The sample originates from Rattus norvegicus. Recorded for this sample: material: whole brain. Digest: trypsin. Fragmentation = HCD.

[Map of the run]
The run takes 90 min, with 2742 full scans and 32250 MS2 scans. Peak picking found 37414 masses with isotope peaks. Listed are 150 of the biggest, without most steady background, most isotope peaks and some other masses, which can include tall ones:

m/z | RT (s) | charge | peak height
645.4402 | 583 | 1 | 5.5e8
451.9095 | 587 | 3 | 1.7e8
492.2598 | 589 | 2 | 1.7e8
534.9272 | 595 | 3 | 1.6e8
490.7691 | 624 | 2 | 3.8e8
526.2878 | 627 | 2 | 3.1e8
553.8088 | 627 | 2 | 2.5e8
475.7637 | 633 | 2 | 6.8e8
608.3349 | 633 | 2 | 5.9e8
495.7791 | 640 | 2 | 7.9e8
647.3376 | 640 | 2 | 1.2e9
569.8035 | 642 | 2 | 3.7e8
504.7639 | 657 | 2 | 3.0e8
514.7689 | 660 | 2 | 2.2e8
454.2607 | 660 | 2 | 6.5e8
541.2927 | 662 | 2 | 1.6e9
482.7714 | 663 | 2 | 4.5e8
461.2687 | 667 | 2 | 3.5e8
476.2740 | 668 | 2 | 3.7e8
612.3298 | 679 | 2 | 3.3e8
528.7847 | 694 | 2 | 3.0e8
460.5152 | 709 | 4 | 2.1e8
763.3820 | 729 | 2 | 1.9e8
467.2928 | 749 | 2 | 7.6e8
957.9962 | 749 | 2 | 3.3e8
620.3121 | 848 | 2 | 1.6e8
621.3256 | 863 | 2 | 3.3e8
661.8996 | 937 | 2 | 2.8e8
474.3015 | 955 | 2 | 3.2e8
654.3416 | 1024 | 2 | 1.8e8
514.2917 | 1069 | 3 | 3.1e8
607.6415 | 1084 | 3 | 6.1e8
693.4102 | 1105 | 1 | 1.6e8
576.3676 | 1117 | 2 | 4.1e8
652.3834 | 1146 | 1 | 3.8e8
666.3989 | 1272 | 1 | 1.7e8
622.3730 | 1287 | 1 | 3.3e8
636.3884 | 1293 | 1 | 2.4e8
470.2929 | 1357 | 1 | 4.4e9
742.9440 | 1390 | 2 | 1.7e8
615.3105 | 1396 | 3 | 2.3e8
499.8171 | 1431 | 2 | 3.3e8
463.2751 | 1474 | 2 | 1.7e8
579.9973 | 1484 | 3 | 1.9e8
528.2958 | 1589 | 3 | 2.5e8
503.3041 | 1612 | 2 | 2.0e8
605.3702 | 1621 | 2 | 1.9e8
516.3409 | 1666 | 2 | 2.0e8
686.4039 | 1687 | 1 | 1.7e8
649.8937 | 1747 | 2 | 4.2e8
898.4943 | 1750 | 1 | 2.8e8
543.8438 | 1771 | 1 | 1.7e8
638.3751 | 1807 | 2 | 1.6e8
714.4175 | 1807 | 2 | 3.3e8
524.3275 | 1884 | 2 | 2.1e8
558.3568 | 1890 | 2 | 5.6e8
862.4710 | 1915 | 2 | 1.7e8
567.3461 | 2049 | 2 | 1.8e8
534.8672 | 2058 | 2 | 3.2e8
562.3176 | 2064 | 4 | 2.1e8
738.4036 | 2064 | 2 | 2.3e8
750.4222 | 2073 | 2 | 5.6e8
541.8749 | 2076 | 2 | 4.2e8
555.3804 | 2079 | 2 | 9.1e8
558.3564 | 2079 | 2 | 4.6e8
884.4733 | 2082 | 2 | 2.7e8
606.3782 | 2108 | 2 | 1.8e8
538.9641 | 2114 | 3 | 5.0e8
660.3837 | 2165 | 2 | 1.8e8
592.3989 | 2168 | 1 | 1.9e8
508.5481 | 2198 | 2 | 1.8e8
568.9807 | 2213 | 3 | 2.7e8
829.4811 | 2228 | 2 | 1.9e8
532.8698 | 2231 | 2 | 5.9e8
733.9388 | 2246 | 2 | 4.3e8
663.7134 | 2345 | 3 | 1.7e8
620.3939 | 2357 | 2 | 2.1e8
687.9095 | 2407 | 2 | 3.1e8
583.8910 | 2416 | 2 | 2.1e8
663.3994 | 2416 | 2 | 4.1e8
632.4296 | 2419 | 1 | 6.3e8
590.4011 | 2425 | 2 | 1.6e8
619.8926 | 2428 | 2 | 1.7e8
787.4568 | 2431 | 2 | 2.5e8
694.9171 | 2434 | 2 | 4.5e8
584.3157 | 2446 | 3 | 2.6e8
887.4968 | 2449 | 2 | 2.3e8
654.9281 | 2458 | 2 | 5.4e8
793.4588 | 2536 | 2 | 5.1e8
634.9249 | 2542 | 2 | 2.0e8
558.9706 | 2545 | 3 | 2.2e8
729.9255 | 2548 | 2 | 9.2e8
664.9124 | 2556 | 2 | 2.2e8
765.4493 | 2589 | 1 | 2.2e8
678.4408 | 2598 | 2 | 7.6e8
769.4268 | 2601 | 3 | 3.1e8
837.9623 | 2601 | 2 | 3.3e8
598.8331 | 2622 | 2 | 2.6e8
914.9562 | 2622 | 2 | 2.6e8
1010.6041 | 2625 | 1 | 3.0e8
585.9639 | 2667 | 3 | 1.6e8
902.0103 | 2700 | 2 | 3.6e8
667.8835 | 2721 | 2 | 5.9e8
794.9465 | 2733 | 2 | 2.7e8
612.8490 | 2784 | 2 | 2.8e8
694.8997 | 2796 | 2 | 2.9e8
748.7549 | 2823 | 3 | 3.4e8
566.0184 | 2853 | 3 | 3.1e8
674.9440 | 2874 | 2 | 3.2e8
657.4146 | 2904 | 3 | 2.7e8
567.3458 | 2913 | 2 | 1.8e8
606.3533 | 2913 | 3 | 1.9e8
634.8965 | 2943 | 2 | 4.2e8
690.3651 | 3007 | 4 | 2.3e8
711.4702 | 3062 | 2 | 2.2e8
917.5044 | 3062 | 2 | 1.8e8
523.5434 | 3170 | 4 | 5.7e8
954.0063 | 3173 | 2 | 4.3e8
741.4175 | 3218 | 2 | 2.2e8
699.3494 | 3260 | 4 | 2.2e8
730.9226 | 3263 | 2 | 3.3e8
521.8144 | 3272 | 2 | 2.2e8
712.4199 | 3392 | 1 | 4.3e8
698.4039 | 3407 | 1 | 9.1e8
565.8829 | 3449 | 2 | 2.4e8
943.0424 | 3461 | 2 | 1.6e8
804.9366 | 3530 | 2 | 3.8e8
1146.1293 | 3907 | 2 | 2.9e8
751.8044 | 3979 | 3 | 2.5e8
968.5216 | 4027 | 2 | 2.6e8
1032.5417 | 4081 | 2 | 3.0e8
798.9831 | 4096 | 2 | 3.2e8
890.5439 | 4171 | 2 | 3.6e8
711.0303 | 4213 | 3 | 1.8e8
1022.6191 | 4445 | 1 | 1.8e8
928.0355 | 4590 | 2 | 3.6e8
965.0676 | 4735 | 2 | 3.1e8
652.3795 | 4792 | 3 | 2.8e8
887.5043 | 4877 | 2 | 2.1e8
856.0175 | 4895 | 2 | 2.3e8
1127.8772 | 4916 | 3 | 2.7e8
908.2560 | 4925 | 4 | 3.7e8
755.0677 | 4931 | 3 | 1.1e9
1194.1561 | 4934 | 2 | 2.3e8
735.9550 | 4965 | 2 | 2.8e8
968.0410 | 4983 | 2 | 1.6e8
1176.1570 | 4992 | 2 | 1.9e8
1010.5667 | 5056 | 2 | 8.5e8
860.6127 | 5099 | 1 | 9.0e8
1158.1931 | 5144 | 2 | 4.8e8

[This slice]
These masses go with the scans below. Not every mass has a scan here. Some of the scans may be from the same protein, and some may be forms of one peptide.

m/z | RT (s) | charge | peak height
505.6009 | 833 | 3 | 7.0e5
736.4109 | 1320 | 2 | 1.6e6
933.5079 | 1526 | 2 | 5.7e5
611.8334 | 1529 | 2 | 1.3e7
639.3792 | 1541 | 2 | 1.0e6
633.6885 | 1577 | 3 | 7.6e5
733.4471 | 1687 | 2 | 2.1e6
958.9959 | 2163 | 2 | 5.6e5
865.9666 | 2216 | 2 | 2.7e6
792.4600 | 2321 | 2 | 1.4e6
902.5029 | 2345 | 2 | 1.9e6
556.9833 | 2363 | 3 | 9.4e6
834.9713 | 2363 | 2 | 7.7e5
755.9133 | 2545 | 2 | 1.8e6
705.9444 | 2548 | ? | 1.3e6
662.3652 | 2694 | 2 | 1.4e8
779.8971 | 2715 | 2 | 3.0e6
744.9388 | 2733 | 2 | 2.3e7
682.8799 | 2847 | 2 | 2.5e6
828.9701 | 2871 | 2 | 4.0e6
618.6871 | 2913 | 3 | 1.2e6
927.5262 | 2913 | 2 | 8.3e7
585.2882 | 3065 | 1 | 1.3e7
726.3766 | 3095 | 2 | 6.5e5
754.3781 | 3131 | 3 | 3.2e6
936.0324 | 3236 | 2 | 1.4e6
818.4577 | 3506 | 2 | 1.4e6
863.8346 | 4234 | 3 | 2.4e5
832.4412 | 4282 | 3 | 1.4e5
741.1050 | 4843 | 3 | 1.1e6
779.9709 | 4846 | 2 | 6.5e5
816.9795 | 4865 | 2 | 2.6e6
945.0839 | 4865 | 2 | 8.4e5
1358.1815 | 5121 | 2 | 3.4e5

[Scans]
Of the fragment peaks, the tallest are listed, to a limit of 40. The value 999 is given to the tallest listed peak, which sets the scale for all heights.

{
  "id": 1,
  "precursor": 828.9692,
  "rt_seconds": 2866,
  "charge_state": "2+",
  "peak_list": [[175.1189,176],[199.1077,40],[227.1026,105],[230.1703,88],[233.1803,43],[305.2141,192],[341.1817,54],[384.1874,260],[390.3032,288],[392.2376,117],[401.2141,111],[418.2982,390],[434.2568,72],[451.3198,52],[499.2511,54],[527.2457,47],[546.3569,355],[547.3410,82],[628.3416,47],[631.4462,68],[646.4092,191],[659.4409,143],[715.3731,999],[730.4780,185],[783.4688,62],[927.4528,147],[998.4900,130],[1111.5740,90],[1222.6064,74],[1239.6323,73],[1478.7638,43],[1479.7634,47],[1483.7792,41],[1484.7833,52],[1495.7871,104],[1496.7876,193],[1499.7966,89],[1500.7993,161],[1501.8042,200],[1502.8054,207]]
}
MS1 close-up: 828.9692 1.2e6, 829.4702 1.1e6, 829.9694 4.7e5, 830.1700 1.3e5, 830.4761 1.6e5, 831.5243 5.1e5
Assignment: [+304.2071]-IQIAPDSGGLPER (99%)
Peak identities: y1 at 175.1189; int. PE-CO at 199.1077; int. PE at 227.1026; cleaved tag at 305.2141; y3-NH3 at 384.1874; a1 at 390.3032; y3 at 401.2141; b1 at 418.2982; int. PDSGGL at 527.2457; b2 at 546.3569; y6 at 628.3416; a3 at 631.4462; b3 at 659.4409; y7 at 715.3731; b4 at 730.4780; y9 at 927.4528; y10 at 998.4900; y11 at 1111.5740; y12-NH3 at 1222.6064; y12 at 1239.6323

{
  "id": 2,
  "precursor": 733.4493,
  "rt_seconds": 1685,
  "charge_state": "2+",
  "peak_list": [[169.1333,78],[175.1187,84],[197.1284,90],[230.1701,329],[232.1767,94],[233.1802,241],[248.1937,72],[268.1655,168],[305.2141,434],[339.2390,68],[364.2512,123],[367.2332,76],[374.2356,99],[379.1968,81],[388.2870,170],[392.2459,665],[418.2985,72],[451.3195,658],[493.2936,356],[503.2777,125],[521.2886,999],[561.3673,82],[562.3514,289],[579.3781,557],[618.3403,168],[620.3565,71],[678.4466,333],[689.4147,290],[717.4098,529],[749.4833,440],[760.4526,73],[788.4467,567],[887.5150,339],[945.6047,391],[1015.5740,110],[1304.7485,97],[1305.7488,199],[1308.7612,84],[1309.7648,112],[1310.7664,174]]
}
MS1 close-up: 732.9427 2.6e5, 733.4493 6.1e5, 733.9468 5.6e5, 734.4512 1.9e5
Assignment: [+304.2071]-SEPVAVQK[+304.2071] (99%)
Peak identities: int. PV-CO at 169.1333; int. PV at 197.1284; int. PVA at 268.1655; cleaved tag at 305.2141; a1 at 364.2512; int. PVAV at 367.2332; b1 at 392.2459; y1 at 451.3195; a2 at 493.2936; b2-H2O at 503.2777; b2 at 521.2886; y2-H2O at 561.3673; y2-NH3 at 562.3514; y2 at 579.3781; b3 at 618.3403; y3 at 678.4466; a4 at 689.4147; b4 at 717.4098; y4 at 749.4833; a5 at 760.4526; b5 at 788.4467; b6 at 887.5150; y6 at 945.6047; b7 at 1015.5740

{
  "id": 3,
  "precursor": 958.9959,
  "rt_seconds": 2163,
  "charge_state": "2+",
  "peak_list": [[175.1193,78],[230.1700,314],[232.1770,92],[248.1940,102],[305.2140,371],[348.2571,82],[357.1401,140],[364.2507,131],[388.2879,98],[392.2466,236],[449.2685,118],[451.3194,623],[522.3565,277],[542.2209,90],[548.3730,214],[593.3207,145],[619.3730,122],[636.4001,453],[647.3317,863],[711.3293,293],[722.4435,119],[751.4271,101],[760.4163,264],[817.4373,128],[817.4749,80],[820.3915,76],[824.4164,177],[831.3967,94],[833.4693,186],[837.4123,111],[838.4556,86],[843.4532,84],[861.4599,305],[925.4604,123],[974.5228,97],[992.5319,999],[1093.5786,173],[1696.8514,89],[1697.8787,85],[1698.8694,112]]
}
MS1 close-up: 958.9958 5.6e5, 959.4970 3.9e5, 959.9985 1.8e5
Assignment: [+304.2071]-SGM[+15.9949]DLTPGSDNAK[+304.2071] (99%)
Peak identities: cleaved tag at 305.2140; int. PGSD at 357.1401; a1 at 364.2507; b1 at 392.2466; b2 at 449.2685; y1 at 451.3194; y2 at 522.3565; int. PGSDNA at 542.2209; y3-NH3 at 619.3730; y3 at 636.4001; b4-CH4SO at 647.3317; b4 at 711.3293; y4 at 751.4271; b5-CH4SO at 760.4163; b5 at 824.4164; y5 at 838.4556; b6-CH4SO at 861.4599; b6 at 925.4604; y7-H2O at 974.5228; y7 at 992.5319; y8 at 1093.5786

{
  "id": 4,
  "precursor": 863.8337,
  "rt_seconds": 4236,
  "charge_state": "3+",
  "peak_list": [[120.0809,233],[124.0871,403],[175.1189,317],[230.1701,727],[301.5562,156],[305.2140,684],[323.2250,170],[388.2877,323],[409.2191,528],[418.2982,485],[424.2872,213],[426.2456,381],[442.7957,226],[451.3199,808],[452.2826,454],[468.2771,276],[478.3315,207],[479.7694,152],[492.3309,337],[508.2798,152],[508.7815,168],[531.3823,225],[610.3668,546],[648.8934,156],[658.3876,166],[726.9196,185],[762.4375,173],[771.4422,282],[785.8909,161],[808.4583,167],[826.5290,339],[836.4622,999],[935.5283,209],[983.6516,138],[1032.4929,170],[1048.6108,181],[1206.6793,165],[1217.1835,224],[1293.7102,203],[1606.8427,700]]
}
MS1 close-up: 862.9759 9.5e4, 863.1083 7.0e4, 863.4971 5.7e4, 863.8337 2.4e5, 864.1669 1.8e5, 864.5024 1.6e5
Assignment: [+304.2071]-FK[+304.2071]VPSESSALVPELAPGPR (99%)
Peak identities: immonium F at 120.0809; y1 at 175.1189; cleaved tag at 305.2140; y4-NH3 at 409.2191; a1 at 424.2872; y4 at 426.2456; b2^2+ at 442.7957; b1 at 452.2826; b3^2+ at 492.3309; int. PELAP at 508.2798; y6 at 610.3668; b6^2+ at 648.8934; b8-H2O^2+ at 726.9196; b9-H2O^2+ at 762.4375; b9^2+ at 771.4422; y8 at 836.4622; y9 at 935.5283; b3 at 983.6516; y10 at 1048.6108; y12 at 1206.6793; y13 at 1293.7102; y16 at 1606.8427

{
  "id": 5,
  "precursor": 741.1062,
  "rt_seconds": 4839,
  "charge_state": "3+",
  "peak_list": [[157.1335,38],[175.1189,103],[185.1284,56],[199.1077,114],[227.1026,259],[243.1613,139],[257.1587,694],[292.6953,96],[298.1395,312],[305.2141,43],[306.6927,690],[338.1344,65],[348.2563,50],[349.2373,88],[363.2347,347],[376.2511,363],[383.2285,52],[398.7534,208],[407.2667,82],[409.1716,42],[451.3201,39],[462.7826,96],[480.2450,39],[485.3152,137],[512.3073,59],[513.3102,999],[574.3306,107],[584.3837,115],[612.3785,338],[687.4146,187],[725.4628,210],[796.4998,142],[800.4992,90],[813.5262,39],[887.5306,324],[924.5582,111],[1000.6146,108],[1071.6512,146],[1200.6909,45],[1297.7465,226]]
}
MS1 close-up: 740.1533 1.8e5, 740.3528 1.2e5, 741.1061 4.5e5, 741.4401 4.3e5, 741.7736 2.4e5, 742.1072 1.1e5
Assignment: [+304.2071]-AHVLAQPEAISIIAQSLR (99%)
Peak identities: int. LA-CO at 157.1335; y1 at 175.1189; int. LA at 185.1284; int. PE-CO at 199.1077; int. PE at 227.1026; b2^2+ at 257.1587; int. PEA at 298.1395; cleaved tag at 305.2141; b3^2+ at 306.6927; a1 at 348.2563; b4^2+ at 363.2347; b1 at 376.2511; b5^2+ at 398.7534; b6^2+ at 462.7826; a2 at 485.3152; b2 at 513.3102; y5 at 574.3306; a3 at 584.3837; b3 at 612.3785; y6 at 687.4146; b4 at 725.4628; b5 at 796.4998; y7 at 800.4992; y8 at 887.5306; b6 at 924.5582; y9 at 1000.6146; y10 at 1071.6512; y11 at 1200.6909; y12 at 1297.7465

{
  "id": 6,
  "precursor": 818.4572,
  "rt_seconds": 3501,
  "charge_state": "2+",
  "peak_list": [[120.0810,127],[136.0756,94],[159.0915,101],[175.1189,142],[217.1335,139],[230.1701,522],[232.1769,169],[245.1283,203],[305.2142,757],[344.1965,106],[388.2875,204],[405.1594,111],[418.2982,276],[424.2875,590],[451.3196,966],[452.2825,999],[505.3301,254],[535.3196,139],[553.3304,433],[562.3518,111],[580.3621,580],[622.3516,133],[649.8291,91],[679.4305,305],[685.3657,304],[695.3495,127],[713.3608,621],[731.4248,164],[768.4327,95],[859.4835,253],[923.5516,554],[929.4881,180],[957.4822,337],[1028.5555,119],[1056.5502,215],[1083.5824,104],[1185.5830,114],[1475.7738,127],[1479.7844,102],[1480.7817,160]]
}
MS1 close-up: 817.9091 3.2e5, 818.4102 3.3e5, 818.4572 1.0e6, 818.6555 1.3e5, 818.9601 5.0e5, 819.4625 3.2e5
Assignment: [+304.2071]-FTC[+57.0215]PFVEK[+304.2071] (99%)
Peak identities: immonium F at 120.0810; int. PF-CO at 217.1335; int. PF at 245.1283; cleaved tag at 305.2142; int. PFV at 344.1965; int. C[+57.0215]PF at 405.1594; a1 at 424.2875; y1 at 451.3196; b1 at 452.2825; b2-H2O at 535.3196; b2 at 553.3304; y2-H2O at 562.3518; y2 at 580.3621; y3 at 679.4305; a3 at 685.3657; b3-H2O at 695.3495; b3 at 713.3608; y5 at 923.5516; a5 at 929.4881; b5 at 957.4822; a6 at 1028.5555; b6 at 1056.5502; y6 at 1083.5824; b7 at 1185.5830

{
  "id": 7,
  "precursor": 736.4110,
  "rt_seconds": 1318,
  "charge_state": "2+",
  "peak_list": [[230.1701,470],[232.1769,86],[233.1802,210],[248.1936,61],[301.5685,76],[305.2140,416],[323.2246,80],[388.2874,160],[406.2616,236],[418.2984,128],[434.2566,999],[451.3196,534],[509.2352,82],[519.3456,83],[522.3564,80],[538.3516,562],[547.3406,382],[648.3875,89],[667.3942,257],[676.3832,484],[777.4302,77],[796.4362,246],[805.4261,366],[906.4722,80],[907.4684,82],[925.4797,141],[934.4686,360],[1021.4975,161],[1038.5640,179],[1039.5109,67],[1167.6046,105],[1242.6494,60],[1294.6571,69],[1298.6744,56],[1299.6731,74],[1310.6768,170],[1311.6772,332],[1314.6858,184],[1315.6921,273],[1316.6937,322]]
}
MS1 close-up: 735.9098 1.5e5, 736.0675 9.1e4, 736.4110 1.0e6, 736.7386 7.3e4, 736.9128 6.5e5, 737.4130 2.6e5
Assignment: [+304.2071]-ELEEESK[+304.2071] (99%)
Peak identities: cleaved tag at 305.2140; a1 at 406.2616; b1 at 434.2566; y1 at 451.3196; a2 at 519.3456; y2 at 538.3516; b2 at 547.3406; a3 at 648.3875; y3 at 667.3942; b3 at 676.3832; a4 at 777.4302; y4 at 796.4362; b4 at 805.4261; a5 at 906.4722; y5-H2O at 907.4684; y5 at 925.4797; b5 at 934.4686; b6 at 1021.4975; y6 at 1038.5640

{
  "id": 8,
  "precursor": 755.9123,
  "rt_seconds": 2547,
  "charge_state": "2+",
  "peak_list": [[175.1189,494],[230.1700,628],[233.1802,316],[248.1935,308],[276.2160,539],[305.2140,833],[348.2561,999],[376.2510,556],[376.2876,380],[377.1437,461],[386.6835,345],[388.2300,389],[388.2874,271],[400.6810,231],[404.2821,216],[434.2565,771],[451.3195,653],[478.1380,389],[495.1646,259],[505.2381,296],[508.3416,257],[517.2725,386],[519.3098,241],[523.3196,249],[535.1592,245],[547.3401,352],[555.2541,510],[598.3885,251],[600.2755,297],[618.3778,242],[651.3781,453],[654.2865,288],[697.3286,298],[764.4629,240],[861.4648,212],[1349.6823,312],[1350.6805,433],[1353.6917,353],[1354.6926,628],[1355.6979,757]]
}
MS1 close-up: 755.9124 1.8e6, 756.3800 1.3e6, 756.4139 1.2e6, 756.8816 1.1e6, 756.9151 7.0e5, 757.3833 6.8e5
Assignment: [+304.2071]-AFQLTEENVR (99%)
Peak identities: y1 at 175.1189; cleaved tag at 305.2140; a1 at 348.2561; b1 at 376.2510; y3 at 388.2300; y4 at 517.2725; b2 at 523.3196; b3 at 651.3781; b4 at 764.4629

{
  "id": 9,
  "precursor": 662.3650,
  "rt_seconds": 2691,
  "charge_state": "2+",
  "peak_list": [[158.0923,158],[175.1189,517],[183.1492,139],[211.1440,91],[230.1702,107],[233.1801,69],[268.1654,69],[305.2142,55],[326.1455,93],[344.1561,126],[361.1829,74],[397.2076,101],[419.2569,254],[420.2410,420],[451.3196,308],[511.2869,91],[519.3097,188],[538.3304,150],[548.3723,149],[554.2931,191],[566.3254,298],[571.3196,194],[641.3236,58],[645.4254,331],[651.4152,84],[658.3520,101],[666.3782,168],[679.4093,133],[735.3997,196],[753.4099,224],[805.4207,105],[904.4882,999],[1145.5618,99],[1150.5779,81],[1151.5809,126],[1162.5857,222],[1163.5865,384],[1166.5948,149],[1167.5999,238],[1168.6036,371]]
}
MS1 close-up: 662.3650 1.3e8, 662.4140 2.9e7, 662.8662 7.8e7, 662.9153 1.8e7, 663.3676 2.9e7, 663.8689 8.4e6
Assignment: [+304.2071]-DVFSPIGER (99%)
Peak identities: y1-NH3 at 158.0923; y1 at 175.1189; int. PI-CO at 183.1492; int. PI at 211.1440; int. PIG at 268.1654; cleaved tag at 305.2142; y3-NH3 at 344.1561; y3 at 361.1829; int. PIGE at 397.2076; b1 at 420.2410; b2 at 519.3097; y5-NH3 at 554.2931; y5 at 571.3196; y6-NH3 at 641.3236; y6 at 658.3520; b3 at 666.3782; b4-H2O at 735.3997; b4 at 753.4099; y7 at 805.4207; y8 at 904.4882

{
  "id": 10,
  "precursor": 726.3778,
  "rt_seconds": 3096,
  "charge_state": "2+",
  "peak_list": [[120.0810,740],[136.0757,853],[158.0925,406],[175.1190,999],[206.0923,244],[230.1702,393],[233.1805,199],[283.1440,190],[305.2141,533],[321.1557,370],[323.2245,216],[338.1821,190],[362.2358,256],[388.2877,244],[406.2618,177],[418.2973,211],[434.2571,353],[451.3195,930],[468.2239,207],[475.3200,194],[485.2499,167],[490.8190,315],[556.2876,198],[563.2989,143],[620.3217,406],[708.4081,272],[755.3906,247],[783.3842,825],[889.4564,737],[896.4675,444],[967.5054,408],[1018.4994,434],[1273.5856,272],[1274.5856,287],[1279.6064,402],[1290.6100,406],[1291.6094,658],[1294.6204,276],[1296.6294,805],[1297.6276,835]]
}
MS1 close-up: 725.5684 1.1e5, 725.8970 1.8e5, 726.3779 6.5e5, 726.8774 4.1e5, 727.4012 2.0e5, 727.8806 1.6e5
Assignment: [+304.2071]-EEGYLAFYR (99%)
Peak identities: immonium F at 120.0810; immonium Y at 136.0757; y1-NH3 at 158.0925; y1 at 175.1190; cleaved tag at 305.2141; y2-NH3 at 321.1557; y2 at 338.1821; a1 at 406.2618; b1 at 434.2571; y3-NH3 at 468.2239; y3 at 485.2499; y4 at 556.2876; b2 at 563.2989; b3 at 620.3217; a4 at 755.3906; b4 at 783.3842; y7 at 889.4564; b5 at 896.4675; b6 at 967.5054; y8 at 1018.4994

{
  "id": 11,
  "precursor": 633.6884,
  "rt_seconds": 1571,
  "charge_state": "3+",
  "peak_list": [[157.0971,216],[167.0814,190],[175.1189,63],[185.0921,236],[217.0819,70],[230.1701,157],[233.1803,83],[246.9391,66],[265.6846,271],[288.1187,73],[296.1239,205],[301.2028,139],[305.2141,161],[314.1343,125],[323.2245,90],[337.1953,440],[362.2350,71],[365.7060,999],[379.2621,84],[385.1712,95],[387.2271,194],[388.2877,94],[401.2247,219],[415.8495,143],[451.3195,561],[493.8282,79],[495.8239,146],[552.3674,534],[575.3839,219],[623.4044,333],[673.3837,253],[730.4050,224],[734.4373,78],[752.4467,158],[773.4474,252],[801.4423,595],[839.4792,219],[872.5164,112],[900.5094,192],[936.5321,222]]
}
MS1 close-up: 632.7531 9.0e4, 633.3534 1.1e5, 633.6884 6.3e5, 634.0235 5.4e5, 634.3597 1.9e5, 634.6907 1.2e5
Assignment: [+304.2071]-GM[+15.9949]LNGAVPSEATK[+304.2071] (99%)
Peak identities: int. SEA at 288.1187; int. PSE-H2O at 296.1239; cleaved tag at 305.2141; int. PSE at 314.1343; b1 at 362.2350; int. PSEA at 385.1712; y1 at 451.3195; y2 at 552.3674; y3 at 623.4044; y4-H2O at 734.4373; y4 at 752.4467; y5 at 839.4792; y6 at 936.5321

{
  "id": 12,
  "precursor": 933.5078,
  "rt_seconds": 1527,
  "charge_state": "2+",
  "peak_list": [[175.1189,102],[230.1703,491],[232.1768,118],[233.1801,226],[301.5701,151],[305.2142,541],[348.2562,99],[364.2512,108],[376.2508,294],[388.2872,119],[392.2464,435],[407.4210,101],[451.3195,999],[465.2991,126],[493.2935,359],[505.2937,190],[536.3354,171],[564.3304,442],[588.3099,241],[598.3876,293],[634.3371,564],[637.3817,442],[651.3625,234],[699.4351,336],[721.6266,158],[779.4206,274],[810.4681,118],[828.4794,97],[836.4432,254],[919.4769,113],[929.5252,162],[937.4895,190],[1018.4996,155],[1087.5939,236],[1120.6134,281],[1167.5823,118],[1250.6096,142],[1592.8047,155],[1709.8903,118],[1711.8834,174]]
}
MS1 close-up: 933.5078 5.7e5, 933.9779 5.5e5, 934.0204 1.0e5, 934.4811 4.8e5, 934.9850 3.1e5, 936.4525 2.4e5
Assignment: [+304.2071]-STASQGTTETFK[+304.2071] (99%)
Peak identities: cleaved tag at 305.2142; a1 at 364.2512; b1 at 392.2464; y1 at 451.3195; a2 at 465.2991; b2 at 493.2935; a3 at 536.3354; b3 at 564.3304; y2 at 598.3876; b4 at 651.3625; y3 at 699.4351; b5 at 779.4206; y4-H2O at 810.4681; y4 at 828.4794; b6 at 836.4432; b7-H2O at 919.4769; y5 at 929.5252; b7 at 937.4895; y7 at 1087.5939; b9 at 1167.5823; b10-H2O at 1250.6096

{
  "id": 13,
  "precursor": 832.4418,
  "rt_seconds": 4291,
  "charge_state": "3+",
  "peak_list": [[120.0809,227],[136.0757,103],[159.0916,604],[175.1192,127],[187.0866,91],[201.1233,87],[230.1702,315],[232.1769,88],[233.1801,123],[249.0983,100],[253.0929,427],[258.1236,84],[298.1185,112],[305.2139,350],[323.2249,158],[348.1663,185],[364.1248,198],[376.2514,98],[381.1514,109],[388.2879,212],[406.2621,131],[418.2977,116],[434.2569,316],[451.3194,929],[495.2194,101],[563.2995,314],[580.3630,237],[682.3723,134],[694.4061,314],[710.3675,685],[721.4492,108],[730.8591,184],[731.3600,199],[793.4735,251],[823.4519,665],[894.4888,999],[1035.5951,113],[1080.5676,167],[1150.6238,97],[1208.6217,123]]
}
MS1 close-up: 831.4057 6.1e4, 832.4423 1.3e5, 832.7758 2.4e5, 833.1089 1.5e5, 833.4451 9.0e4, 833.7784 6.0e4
Assignment: [+304.2071]-EEFLAWQHDLEVNEK[+304.2071] (99%)
Peak identities: immonium F at 120.0809; immonium W at 159.0916; int. HD at 253.0929; int. AW at 258.1236; cleaved tag at 305.2139; int. QHD at 381.1514; a1 at 406.2621; b1 at 434.2569; y1 at 451.3194; int. HDLE at 495.2194; b2 at 563.2995; y2 at 580.3630; a3 at 682.3723; y3 at 694.4061; b3 at 710.3675; b9^2+ at 730.8591; b9^2+ M+1 at 731.3600; y4 at 793.4735; b4 at 823.4519; b5 at 894.4888; y6 at 1035.5951; b6 at 1080.5676; y7 at 1150.6238; b7 at 1208.6217

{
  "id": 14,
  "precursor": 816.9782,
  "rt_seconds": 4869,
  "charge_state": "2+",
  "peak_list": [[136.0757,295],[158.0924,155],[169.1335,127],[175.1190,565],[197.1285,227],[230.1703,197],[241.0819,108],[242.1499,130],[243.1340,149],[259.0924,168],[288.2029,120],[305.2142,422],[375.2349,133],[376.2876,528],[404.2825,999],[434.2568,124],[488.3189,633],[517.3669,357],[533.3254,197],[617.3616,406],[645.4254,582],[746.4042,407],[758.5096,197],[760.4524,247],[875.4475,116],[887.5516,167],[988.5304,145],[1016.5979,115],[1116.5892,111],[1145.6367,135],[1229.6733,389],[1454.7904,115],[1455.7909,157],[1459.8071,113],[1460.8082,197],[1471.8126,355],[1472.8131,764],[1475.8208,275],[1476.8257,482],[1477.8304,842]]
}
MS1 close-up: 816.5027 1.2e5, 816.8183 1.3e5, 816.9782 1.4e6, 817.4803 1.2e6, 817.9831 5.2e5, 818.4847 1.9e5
Assignment: [+304.2071]-VLQLEEELSLR (99%)
Peak identities: y1-NH3 at 158.0924; y1 at 175.1190; int. EE-H2O at 241.0819; int. LQ at 242.1499; int. LE at 243.1340; int. EE at 259.0924; y2 at 288.2029; cleaved tag at 305.2142; y3 at 375.2349; a1 at 376.2876; b1 at 404.2825; y4 at 488.3189; b2 at 517.3669; y5 at 617.3616; b3 at 645.4254; y6 at 746.4042; b4 at 758.5096; y7 at 875.4475; b5 at 887.5516; y8 at 988.5304; b6 at 1016.5979; y9 at 1116.5892; b7 at 1145.6367; y10 at 1229.6733

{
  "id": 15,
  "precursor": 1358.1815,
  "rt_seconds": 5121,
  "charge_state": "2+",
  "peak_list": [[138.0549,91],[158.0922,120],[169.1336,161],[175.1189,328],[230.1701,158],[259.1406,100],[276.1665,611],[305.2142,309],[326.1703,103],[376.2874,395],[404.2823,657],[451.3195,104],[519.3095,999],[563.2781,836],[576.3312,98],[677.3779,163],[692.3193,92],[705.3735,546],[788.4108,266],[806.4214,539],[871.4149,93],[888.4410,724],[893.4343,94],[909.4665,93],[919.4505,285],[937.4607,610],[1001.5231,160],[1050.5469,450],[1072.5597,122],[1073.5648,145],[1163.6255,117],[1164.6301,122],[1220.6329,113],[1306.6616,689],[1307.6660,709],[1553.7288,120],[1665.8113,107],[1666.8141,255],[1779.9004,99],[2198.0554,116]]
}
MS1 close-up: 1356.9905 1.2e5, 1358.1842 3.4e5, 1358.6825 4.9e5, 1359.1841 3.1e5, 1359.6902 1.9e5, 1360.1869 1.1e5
Assignment: [+304.2071]-VDGETMIIMDSFALPVEGTETR (99%)
Peak identities: y1-NH3 at 158.0922; y1 at 175.1189; y2-NH3 at 259.1406; y2 at 276.1665; cleaved tag at 305.2142; int. PVE at 326.1703; a1 at 376.2874; b1 at 404.2823; b2 at 519.3095; y5 at 563.2781; b3 at 576.3312; a4 at 677.3779; y6 at 692.3193; b4 at 705.3735; b5-H2O at 788.4108; b5 at 806.4214; y8-NH3 at 871.4149; y8 at 888.4410; a6 at 909.4665; b6-H2O at 919.4505; b6 at 937.4607; y9 at 1001.5231; b7 at 1050.5469; y10 at 1072.5597; y10 M+1 at 1073.5648; b8 at 1163.6255; b8 M+1 at 1164.6301; y12 at 1306.6616; y12 M+1 at 1307.6660; y15 at 1665.8113

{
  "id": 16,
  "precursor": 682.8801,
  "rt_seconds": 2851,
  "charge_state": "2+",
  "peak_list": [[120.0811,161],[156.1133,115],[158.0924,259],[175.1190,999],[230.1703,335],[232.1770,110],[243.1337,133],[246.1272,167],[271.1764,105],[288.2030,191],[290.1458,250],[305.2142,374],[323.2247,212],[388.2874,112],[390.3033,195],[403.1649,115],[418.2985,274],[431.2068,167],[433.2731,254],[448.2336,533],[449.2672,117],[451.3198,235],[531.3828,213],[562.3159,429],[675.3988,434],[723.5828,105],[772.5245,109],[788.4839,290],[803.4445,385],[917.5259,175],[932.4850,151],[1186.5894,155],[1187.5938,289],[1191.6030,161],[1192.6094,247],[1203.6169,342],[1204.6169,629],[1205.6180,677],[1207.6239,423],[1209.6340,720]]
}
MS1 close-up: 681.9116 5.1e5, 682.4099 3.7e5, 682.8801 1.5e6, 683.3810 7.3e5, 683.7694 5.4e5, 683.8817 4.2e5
Assignment: [+304.2071]-QELLEC[+57.0215]IR (99%)
Peak identities: y1-NH3 at 158.0924; y1 at 175.1190; y2-NH3 at 271.1764; y2 at 288.2030; cleaved tag at 305.2142; int. LEC[+57.0215] at 403.1649; y3-NH3 at 431.2068; b1 at 433.2731; y3 at 448.2336; b2 at 562.3159; b3 at 675.3988; b4 at 788.4839; y6 at 803.4445; b5 at 917.5259; y7 at 932.4850

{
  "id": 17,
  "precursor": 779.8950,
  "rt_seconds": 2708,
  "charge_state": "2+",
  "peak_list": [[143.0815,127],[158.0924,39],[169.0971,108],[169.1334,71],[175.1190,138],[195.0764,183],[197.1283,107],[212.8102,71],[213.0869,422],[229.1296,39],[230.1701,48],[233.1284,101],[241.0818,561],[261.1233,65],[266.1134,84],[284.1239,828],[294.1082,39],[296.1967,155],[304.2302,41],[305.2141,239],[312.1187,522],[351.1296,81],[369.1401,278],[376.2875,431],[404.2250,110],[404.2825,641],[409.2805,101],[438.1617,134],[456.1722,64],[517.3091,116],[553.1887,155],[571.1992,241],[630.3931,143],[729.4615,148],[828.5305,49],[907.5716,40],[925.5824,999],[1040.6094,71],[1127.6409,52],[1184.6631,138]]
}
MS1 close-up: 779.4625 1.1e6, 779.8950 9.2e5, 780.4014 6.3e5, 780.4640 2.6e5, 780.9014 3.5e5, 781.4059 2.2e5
Assignment: [+42.0106]-M[+15.9949]NAGSDPVVIISAAR (99%)
Peak identities: y1-NH3 at 158.0924; y1 at 175.1190; y2-NH3 at 229.1296; int. PVV at 296.1967; y4 at 404.2250; int. PVVI at 409.2805; y5 at 517.3091; y6 at 630.3931; y7 at 729.4615; y8 at 828.5305; y9-H2O at 907.5716; y9 at 925.5824; y10 at 1040.6094; y11 at 1127.6409; y12 at 1184.6631

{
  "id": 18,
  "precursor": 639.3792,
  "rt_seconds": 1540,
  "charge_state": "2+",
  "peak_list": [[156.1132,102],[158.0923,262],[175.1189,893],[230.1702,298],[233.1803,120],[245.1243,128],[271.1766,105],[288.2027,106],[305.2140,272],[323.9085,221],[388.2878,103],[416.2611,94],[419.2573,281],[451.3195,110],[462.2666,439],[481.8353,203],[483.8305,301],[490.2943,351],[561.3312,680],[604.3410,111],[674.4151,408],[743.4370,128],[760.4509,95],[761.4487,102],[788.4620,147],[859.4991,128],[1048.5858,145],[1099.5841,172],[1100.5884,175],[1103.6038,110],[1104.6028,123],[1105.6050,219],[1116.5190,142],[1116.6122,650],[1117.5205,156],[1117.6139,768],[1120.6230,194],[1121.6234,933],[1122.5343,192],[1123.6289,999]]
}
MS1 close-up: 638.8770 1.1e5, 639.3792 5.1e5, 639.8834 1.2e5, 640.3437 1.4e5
Assignment: [+304.2071]-NAALSTQLR (99%)
Peak identities: y1-NH3 at 158.0923; y1 at 175.1189; y2-NH3 at 271.1766; y2 at 288.2027; cleaved tag at 305.2140; y3 at 416.2611; b1 at 419.2573; b2 at 490.2943; b3 at 561.3312; y5 at 604.3410; b4 at 674.4151; b5-H2O at 743.4370; b5 at 761.4487; y7 at 788.4620; y8 at 859.4991

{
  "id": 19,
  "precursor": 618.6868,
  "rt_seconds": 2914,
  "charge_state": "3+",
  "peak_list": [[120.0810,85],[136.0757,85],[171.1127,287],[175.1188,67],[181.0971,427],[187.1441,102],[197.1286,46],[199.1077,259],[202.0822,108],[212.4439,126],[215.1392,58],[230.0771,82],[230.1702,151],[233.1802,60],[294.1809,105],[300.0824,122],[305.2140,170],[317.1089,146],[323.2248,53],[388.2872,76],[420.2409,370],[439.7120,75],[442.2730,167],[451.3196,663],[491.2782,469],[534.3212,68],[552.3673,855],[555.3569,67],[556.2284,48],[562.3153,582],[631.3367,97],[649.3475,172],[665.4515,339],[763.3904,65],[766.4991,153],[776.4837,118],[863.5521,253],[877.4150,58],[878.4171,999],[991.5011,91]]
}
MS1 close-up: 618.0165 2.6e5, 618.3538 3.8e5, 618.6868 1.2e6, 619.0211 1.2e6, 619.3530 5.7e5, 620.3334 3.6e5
Assignment: [+304.2071]-DAASNDIPTLTK[+304.2071] (99%)
Peak identities: int. PT-CO at 171.1127; int. PT-H2O at 181.0971; int. TL-CO at 187.1441; int. TL-H2O at 197.1286; int. PT at 199.1077; int. SN at 202.0822; int. TL at 215.1392; int. ND at 230.0771; cleaved tag at 305.2140; int. SND at 317.1089; b1 at 420.2409; y1 at 451.3196; b2 at 491.2782; a3 at 534.3212; y2 at 552.3673; b3 at 562.3153; b4-H2O at 631.3367; b4 at 649.3475; y3 at 665.4515; b5 at 763.3904; y4 at 766.4991; y5 at 863.5521; b6 at 878.4171; b7 at 991.5011

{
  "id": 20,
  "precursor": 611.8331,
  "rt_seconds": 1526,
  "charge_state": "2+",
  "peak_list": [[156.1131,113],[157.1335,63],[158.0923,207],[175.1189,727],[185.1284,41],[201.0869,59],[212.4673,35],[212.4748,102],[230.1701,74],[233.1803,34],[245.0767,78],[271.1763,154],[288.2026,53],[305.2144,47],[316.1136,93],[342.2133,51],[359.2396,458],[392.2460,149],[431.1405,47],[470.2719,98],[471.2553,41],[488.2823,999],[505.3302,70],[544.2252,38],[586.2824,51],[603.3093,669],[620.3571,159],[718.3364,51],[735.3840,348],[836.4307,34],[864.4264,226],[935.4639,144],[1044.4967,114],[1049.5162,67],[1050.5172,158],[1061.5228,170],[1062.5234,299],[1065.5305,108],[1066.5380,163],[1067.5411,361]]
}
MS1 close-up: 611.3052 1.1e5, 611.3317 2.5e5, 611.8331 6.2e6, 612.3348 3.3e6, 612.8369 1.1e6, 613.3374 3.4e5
Assignment: [+304.2071]-SIDDEALR (99%)
Peak identities: int. AL-CO at 157.1335; y1-NH3 at 158.0923; y1 at 175.1189; int. AL at 185.1284; int. EA at 201.0869; int. DE at 245.0767; y2-NH3 at 271.1763; y2 at 288.2026; cleaved tag at 305.2144; int. DEA at 316.1136; y3-NH3 at 342.2133; y3 at 359.2396; b1 at 392.2460; int. DDEA at 431.1405; y4-H2O at 470.2719; y4-NH3 at 471.2553; y4 at 488.2823; b2 at 505.3302; y5-NH3 at 586.2824; y5 at 603.3093; b3 at 620.3571; y6 at 718.3364; b4 at 735.3840; a5 at 836.4307; b5 at 864.4264; b6 at 935.4639

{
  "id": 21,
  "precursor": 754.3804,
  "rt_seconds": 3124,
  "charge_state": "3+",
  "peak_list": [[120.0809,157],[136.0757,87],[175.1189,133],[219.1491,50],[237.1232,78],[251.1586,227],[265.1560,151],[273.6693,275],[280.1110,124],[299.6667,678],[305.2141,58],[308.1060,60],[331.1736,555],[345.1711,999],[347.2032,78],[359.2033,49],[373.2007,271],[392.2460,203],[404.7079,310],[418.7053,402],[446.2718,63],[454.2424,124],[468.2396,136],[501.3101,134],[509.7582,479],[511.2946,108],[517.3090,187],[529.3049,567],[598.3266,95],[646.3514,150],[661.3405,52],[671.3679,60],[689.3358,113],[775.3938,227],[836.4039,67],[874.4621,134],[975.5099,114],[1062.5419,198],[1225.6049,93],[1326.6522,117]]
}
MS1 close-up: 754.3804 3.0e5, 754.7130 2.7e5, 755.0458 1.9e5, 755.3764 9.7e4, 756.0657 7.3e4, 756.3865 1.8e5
Assignment: [+304.2071]-SHC[+57.0215]FVTYSTVEEAVATR (99%)
Peak identities: immonium F at 120.0809; immonium Y at 136.0757; y1 at 175.1189; b2^2+ at 265.1560; int. C[+57.0215]F-CO at 280.1110; cleaved tag at 305.2141; int. C[+57.0215]F at 308.1060; b3^2+ at 345.1711; y3 at 347.2032; b1 at 392.2460; b4^2+ at 418.7053; y4 at 446.2718; b5^2+ at 468.2396; a2 at 501.3101; b6-H2O^2+ at 509.7582; b2-H2O at 511.2946; y5 at 517.3090; b2 at 529.3049; y6 at 646.3514; a3 at 661.3405; b3 at 689.3358; y7 at 775.3938; b4 at 836.4039; y8 at 874.4621; y9 at 975.5099; y10 at 1062.5419; y11 at 1225.6049; y12 at 1326.6522

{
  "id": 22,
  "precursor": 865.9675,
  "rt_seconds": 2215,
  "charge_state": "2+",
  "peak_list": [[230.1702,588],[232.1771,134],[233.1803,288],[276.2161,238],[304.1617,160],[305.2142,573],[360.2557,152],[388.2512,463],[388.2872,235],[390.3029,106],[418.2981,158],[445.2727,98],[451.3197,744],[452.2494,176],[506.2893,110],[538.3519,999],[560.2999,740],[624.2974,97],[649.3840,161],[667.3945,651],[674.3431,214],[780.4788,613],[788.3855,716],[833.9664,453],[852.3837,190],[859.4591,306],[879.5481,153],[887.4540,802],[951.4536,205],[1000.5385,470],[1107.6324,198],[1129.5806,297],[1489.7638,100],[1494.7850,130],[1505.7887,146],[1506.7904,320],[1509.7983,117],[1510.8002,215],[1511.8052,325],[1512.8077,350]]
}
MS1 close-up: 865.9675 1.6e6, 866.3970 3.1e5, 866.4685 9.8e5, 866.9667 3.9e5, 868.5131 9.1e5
Assignment: [+304.2071]-M[+15.9949]GDNNVIESK[+304.2071] (99%)
Peak identities: cleaved tag at 305.2142; b2-CH4SO at 445.2727; y1 at 451.3197; b1 at 452.2494; y2 at 538.3519; b3-CH4SO at 560.2999; b3 at 624.2974; y3-H2O at 649.3840; y3 at 667.3945; b4-CH4SO at 674.3431; y4 at 780.4788; b5-CH4SO at 788.3855; p-CH4SO^2+ at 833.9664; b5 at 852.3837; y5 at 879.5481; b6-CH4SO at 887.4540; b6 at 951.4536; b7-CH4SO at 1000.5385; y7 at 1107.6324; b8-CH4SO at 1129.5806

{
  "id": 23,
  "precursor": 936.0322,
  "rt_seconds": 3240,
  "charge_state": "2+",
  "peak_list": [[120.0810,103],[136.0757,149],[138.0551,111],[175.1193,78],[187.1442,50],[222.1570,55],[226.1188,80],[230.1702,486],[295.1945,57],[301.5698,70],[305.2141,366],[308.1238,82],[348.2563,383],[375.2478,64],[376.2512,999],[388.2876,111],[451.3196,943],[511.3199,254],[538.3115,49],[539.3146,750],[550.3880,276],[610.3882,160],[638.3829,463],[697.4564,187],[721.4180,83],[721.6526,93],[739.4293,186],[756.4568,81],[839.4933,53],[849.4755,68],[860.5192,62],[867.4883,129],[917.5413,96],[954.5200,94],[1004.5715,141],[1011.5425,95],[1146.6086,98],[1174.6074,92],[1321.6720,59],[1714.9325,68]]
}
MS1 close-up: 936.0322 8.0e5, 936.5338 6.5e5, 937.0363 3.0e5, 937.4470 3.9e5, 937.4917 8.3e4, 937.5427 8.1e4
Assignment: [+304.2071]-AYVTQSGYFVK[+304.2071] (99%)
Peak identities: immonium F at 120.0810; immonium Y at 136.0757; cleaved tag at 305.2141; int. SGY at 308.1238; a1 at 348.2563; b1 at 376.2512; y1 at 451.3196; a2 at 511.3199; b2 at 539.3146; y2 at 550.3880; a3 at 610.3882; b3 at 638.3829; y3 at 697.4564; b4-H2O at 721.4180; b4 at 739.4293; a5 at 839.4933; b5-H2O at 849.4755; y4 at 860.5192; b5 at 867.4883; y5 at 917.5413; b6 at 954.5200; y6 at 1004.5715; b7 at 1011.5425; a8 at 1146.6086; b8 at 1174.6074; b9 at 1321.6720

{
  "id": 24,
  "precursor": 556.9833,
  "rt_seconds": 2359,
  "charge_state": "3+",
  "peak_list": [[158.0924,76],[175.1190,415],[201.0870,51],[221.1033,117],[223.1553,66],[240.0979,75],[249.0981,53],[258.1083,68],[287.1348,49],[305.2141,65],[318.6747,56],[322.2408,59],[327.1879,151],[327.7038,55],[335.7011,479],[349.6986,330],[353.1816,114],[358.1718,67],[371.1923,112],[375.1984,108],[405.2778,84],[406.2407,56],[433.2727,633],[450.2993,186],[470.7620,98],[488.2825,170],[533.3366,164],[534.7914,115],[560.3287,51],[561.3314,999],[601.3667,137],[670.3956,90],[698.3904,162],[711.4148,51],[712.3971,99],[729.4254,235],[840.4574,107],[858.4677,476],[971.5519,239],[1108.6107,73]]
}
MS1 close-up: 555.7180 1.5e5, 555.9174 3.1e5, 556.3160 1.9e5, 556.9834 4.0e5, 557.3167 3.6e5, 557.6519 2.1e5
Assignment: [+304.2071]-QQHIEQLLAER (99%)
Peak identities: y1-NH3 at 158.0924; y1 at 175.1190; int. AE at 201.0870; int. EQ-H2O at 240.0979; int. EQ at 258.1083; y2-NH3 at 287.1348; cleaved tag at 305.2141; b3^2+ at 349.6986; int. IEQ-H2O at 353.1816; y3-NH3 at 358.1718; int. IEQ at 371.1923; y3 at 375.1984; a1 at 405.2778; b4^2+ at 406.2407; b1 at 433.2727; b5^2+ at 470.7620; y4 at 488.2825; a2 at 533.3366; b6^2+ at 534.7914; b2 at 561.3314; y5 at 601.3667; a3 at 670.3956; b3 at 698.3904; y6-H2O at 711.4148; y6-NH3 at 712.3971; y6 at 729.4254; y7-H2O at 840.4574; y7 at 858.4677; y8 at 971.5519; y9 at 1108.6107

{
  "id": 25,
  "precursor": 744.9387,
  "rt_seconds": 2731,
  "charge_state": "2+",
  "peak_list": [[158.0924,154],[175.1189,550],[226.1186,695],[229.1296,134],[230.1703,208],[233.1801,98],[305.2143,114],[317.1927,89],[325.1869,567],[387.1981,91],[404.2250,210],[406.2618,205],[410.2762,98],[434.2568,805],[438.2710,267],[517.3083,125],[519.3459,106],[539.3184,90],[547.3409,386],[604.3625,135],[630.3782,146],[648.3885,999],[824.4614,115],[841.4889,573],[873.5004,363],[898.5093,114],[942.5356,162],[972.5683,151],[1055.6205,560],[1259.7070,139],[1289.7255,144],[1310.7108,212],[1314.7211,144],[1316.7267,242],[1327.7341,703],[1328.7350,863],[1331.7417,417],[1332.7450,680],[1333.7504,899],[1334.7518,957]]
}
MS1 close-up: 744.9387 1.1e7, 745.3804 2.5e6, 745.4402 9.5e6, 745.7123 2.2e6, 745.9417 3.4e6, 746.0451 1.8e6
Assignment: [+304.2071]-ELTPQVISAAR (99%)
Peak identities: y1-NH3 at 158.0924; y1 at 175.1189; int. PQ at 226.1186; y2-NH3 at 229.1296; cleaved tag at 305.2143; y3 at 317.1927; int. PQV at 325.1869; y4-NH3 at 387.1981; y4 at 404.2250; a1 at 406.2618; b1 at 434.2568; int. PQVI at 438.2710; y5 at 517.3083; a2 at 519.3459; b2 at 547.3409; b3-H2O at 630.3782; b3 at 648.3885; y8-NH3 at 824.4614; y8 at 841.4889; b5 at 873.5004; y9 at 942.5356; b6 at 972.5683; y10 at 1055.6205

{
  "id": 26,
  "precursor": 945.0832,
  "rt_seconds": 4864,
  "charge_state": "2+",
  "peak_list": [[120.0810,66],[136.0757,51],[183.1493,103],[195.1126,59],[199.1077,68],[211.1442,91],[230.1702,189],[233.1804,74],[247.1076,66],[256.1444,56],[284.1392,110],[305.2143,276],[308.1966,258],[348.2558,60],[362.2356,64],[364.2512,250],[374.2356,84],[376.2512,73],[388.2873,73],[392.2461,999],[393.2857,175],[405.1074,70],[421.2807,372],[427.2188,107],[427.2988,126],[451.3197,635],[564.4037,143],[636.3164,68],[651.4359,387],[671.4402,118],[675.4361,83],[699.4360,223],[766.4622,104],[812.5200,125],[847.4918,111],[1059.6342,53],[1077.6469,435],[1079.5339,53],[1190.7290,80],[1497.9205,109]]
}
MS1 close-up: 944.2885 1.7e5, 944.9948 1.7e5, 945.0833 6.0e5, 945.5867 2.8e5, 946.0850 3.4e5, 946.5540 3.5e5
Assignment: [+304.2071]-SPPILPTLDSLK[+304.2071] (99%)
Peak identities: int. PI-CO at 183.1493; int. PP at 195.1126; int. PT at 199.1077; int. PI at 211.1442; cleaved tag at 305.2143; int. PPI at 308.1966; a1 at 364.2512; b1 at 392.2461; int. PPIL at 421.2807; int. PTLD at 427.2188; y1 at 451.3197; y2 at 564.4037; y3 at 651.4359; a4 at 671.4402; b4 at 699.4360; y4 at 766.4622; b5 at 812.5200; y7-H2O at 1059.6342; y7 at 1077.6469; y8 at 1190.7290; y11 at 1497.9205

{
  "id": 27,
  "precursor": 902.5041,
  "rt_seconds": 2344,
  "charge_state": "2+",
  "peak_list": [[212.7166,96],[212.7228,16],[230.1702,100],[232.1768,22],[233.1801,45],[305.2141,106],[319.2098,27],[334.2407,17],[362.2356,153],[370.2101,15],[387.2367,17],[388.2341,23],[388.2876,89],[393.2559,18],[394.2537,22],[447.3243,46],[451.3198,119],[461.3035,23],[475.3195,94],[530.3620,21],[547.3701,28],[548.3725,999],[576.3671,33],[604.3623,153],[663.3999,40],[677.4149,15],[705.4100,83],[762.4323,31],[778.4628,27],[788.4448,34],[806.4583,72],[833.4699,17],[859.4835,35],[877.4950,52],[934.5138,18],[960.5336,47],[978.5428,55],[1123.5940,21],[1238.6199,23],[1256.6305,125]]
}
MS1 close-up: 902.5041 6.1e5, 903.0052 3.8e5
Assignment: [+304.2071]-GLETTATYDPK[+304.2071] (99%)
Peak identities: cleaved tag at 305.2141; a1 at 334.2407; b1 at 362.2356; a2 at 447.3243; y1 at 451.3198; b2 at 475.3195; y2-H2O at 530.3620; y2 at 548.3725; a3 at 576.3671; b3 at 604.3623; y3 at 663.3999; a4 at 677.4149; b4 at 705.4100; a5 at 778.4628; b5-H2O at 788.4448; b5 at 806.4583; b6-H2O at 859.4835; b6 at 877.4950; b7-H2O at 960.5336; b7 at 978.5428; b8-H2O at 1123.5940; b9-H2O at 1238.6199; b9 at 1256.6305

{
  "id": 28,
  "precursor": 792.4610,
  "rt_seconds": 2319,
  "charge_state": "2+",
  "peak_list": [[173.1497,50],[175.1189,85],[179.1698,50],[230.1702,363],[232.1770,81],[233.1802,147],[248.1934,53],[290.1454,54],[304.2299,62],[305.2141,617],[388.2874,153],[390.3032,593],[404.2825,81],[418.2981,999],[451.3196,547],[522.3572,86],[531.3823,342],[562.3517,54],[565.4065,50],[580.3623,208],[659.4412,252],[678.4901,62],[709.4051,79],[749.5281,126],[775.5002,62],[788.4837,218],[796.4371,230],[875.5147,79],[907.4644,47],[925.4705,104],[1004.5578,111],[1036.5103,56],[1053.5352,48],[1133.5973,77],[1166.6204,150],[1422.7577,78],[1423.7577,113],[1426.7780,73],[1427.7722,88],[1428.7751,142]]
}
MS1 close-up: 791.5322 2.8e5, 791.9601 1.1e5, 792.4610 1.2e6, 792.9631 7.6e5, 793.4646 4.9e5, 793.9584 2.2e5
Assignment: [+304.2071]-ILQESEEK[+304.2071] (99%)
Peak identities: cleaved tag at 305.2141; a1 at 390.3032; b1 at 418.2981; y1 at 451.3196; b2 at 531.3823; y2-H2O at 562.3517; y2 at 580.3623; b3 at 659.4412; y3 at 709.4051; b4 at 788.4837; y4 at 796.4371; b5 at 875.5147; y5-H2O at 907.4644; y5 at 925.4705; b6 at 1004.5578; y6-NH3 at 1036.5103; y6 at 1053.5352; b7 at 1133.5973; y7 at 1166.6204

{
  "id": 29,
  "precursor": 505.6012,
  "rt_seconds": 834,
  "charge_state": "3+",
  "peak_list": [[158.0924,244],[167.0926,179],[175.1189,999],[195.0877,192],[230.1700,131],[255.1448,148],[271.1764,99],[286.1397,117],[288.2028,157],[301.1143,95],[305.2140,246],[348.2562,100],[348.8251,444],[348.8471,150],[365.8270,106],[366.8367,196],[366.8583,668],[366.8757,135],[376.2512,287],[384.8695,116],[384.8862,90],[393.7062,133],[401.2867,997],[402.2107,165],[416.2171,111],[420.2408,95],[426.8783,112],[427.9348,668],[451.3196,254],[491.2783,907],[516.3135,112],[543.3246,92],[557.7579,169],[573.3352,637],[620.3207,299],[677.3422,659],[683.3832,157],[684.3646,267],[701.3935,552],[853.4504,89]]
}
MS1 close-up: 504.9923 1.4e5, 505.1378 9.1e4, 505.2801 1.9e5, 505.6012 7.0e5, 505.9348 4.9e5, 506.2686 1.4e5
Assignment: [+304.2071]-ADEGHQGDLLR (99%)
Peak identities: y1-NH3 at 158.0924; int. GH-CO at 167.0926; y1 at 175.1189; int. GH at 195.0877; y2-NH3 at 271.1764; int. GDL at 286.1397; y2 at 288.2028; int. QGD at 301.1143; cleaved tag at 305.2140; a1 at 348.2562; b1 at 376.2512; y3 at 401.2867; b2 at 491.2783; y4 at 516.3135; b8^2+ at 557.7579; y5 at 573.3352; b3 at 620.3207; b4 at 677.3422; y6-H2O at 683.3832; y6-NH3 at 684.3646; y6 at 701.3935

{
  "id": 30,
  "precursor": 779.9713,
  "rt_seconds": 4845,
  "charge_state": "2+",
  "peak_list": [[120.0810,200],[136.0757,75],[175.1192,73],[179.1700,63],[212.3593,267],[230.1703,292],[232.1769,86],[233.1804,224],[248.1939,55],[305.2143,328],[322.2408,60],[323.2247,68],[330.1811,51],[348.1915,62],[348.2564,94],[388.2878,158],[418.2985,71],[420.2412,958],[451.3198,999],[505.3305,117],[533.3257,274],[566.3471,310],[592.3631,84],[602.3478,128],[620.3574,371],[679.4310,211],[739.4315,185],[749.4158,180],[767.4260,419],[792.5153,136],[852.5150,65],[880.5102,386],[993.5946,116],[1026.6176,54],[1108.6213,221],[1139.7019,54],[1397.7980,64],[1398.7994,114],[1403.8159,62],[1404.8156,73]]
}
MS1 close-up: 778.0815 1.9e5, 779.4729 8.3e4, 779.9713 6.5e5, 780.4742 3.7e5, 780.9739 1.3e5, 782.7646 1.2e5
Assignment: [+304.2071]-DLSFLLDK[+304.2071] (99%)
Peak identities: immonium F at 120.0810; cleaved tag at 305.2143; int. LSF-H2O at 330.1811; int. LSF at 348.1915; b1 at 420.2412; y1 at 451.3198; a2 at 505.3305; b2 at 533.3257; y2 at 566.3471; a3 at 592.3631; b3-H2O at 602.3478; b3 at 620.3574; y3 at 679.4310; a4 at 739.4315; b4-H2O at 749.4158; b4 at 767.4260; y4 at 792.5153; a5 at 852.5150; b5 at 880.5102; b6 at 993.5946; y6 at 1026.6176; b7 at 1108.6213; y7 at 1139.7019

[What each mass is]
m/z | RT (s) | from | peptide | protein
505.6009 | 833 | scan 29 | [+304.2071]-ADEGHQGDLLR | Bptf
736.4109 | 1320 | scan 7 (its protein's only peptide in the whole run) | [+304.2071]-ELEEESK[+304.2071] | Golgb1 (rests on one peptide)
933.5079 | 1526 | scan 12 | [+304.2071]-STASQGTTETFK[+304.2071] | Nacad
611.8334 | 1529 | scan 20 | [+304.2071]-SIDDEALR | Mtmr9
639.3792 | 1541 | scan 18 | [+304.2071]-NAALSTQLR | Qars1
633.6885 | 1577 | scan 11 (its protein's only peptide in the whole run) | [+304.2071]-GM[+15.9949]LNGAVPSEATK[+304.2071] | Slc6a9 (rests on one peptide)
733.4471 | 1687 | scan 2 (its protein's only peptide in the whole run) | [+304.2071]-SEPVAVQK[+304.2071] | Pdlim5 (rests on one peptide)
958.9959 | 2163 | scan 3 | [+304.2071]-SGM[+15.9949]DLTPGSDNAK[+304.2071] | Astn1
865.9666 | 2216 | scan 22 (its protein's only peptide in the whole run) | [+304.2071]-M[+15.9949]GDNNVIESK[+304.2071] | Dctn6 (rests on one peptide)
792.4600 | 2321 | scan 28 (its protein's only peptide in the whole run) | [+304.2071]-ILQESEEK[+304.2071] | Pigbos1 (rests on one peptide)
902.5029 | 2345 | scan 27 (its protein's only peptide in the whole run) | [+304.2071]-GLETTATYDPK[+304.2071] | Acox1 (rests on one peptide)
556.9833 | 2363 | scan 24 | [+304.2071]-QQHIEQLLAER | Clip2 (or a close relative)
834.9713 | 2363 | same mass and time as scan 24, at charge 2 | [+304.2071]-QQHIEQLLAER | Clip2 (or a close relative)
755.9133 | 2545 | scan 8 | [+304.2071]-AFQLTEENVR | Mtpap
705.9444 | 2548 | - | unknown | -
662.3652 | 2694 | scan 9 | [+304.2071]-DVFSPIGER | Npepps
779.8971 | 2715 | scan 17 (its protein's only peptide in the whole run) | [+42.0106]-M[+15.9949]NAGSDPVVIISAAR | Acat2 (rests on one peptide)
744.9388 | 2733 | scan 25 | [+304.2071]-ELTPQVISAAR | Vcl
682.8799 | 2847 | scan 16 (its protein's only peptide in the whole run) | [+304.2071]-QELLEC[+57.0215]IR | Bcat2 (rests on one peptide)
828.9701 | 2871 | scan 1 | [+304.2071]-IQIAPDSGGLPER | Fubp1
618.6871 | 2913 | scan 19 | [+304.2071]-DAASNDIPTLTK[+304.2071] | Rtn4
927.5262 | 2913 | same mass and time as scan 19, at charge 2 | [+304.2071]-DAASNDIPTLTK[+304.2071] | Rtn4
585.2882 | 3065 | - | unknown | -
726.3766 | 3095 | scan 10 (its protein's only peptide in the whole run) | [+304.2071]-EEGYLAFYR | Slc25a33 (rests on one peptide)
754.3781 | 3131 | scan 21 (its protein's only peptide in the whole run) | [+304.2071]-SHC[+57.0215]FVTYSTVEEAVATR | Acin1 (rests on one peptide)
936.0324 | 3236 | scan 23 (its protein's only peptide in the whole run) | [+304.2071]-AYVTQSGYFVK[+304.2071] | Adprh (rests on one peptide)
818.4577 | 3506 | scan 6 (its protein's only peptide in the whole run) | [+304.2071]-FTC[+57.0215]PFVEK[+304.2071] | Pitpnm2 (rests on one peptide)
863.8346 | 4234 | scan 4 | [+304.2071]-FK[+304.2071]VPSESSALVPELAPGPR | Nacad
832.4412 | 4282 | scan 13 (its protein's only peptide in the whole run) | [+304.2071]-EEFLAWQHDLEVNEK[+304.2071] | Prkab1 (rests on one peptide)
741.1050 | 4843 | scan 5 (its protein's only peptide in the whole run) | [+304.2071]-AHVLAQPEAISIIAQSLR | Daam2 (rests on one peptide)
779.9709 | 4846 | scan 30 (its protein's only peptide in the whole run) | [+304.2071]-DLSFLLDK[+304.2071] | Phf2 (rests on one peptide)
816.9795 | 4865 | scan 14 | [+304.2071]-VLQLEEELSLR | Clip2
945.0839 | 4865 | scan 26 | [+304.2071]-SPPILPTLDSLK[+304.2071] | Mtpap
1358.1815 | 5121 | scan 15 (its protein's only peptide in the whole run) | [+304.2071]-VDGETMIIMDSFALPVEGTETR | Cops5 (rests on one peptide)

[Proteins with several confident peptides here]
- Scans 4 and 12: 2 peptides of NAC alpha domain containing (Nacad, A0ABK0L8A8). These scans cover residues 1210-1221 and 1593-1611 of its 1670 residues.
- Scans 8 and 26: 2 peptides of Mitochondrial poly(A) polymerase (Mtpap, D3ZPN5). These scans cover residues 217-226 and 413-424 of its 602 residues.
- Scans 14 and 24: 2 peptides of CAP-Gly domain-containing linker protein 2 (Clip2, O55156). These scans cover residues 366-376 and 506-516 of its 1046 residues. 1 of the peptides could also come from a close relative.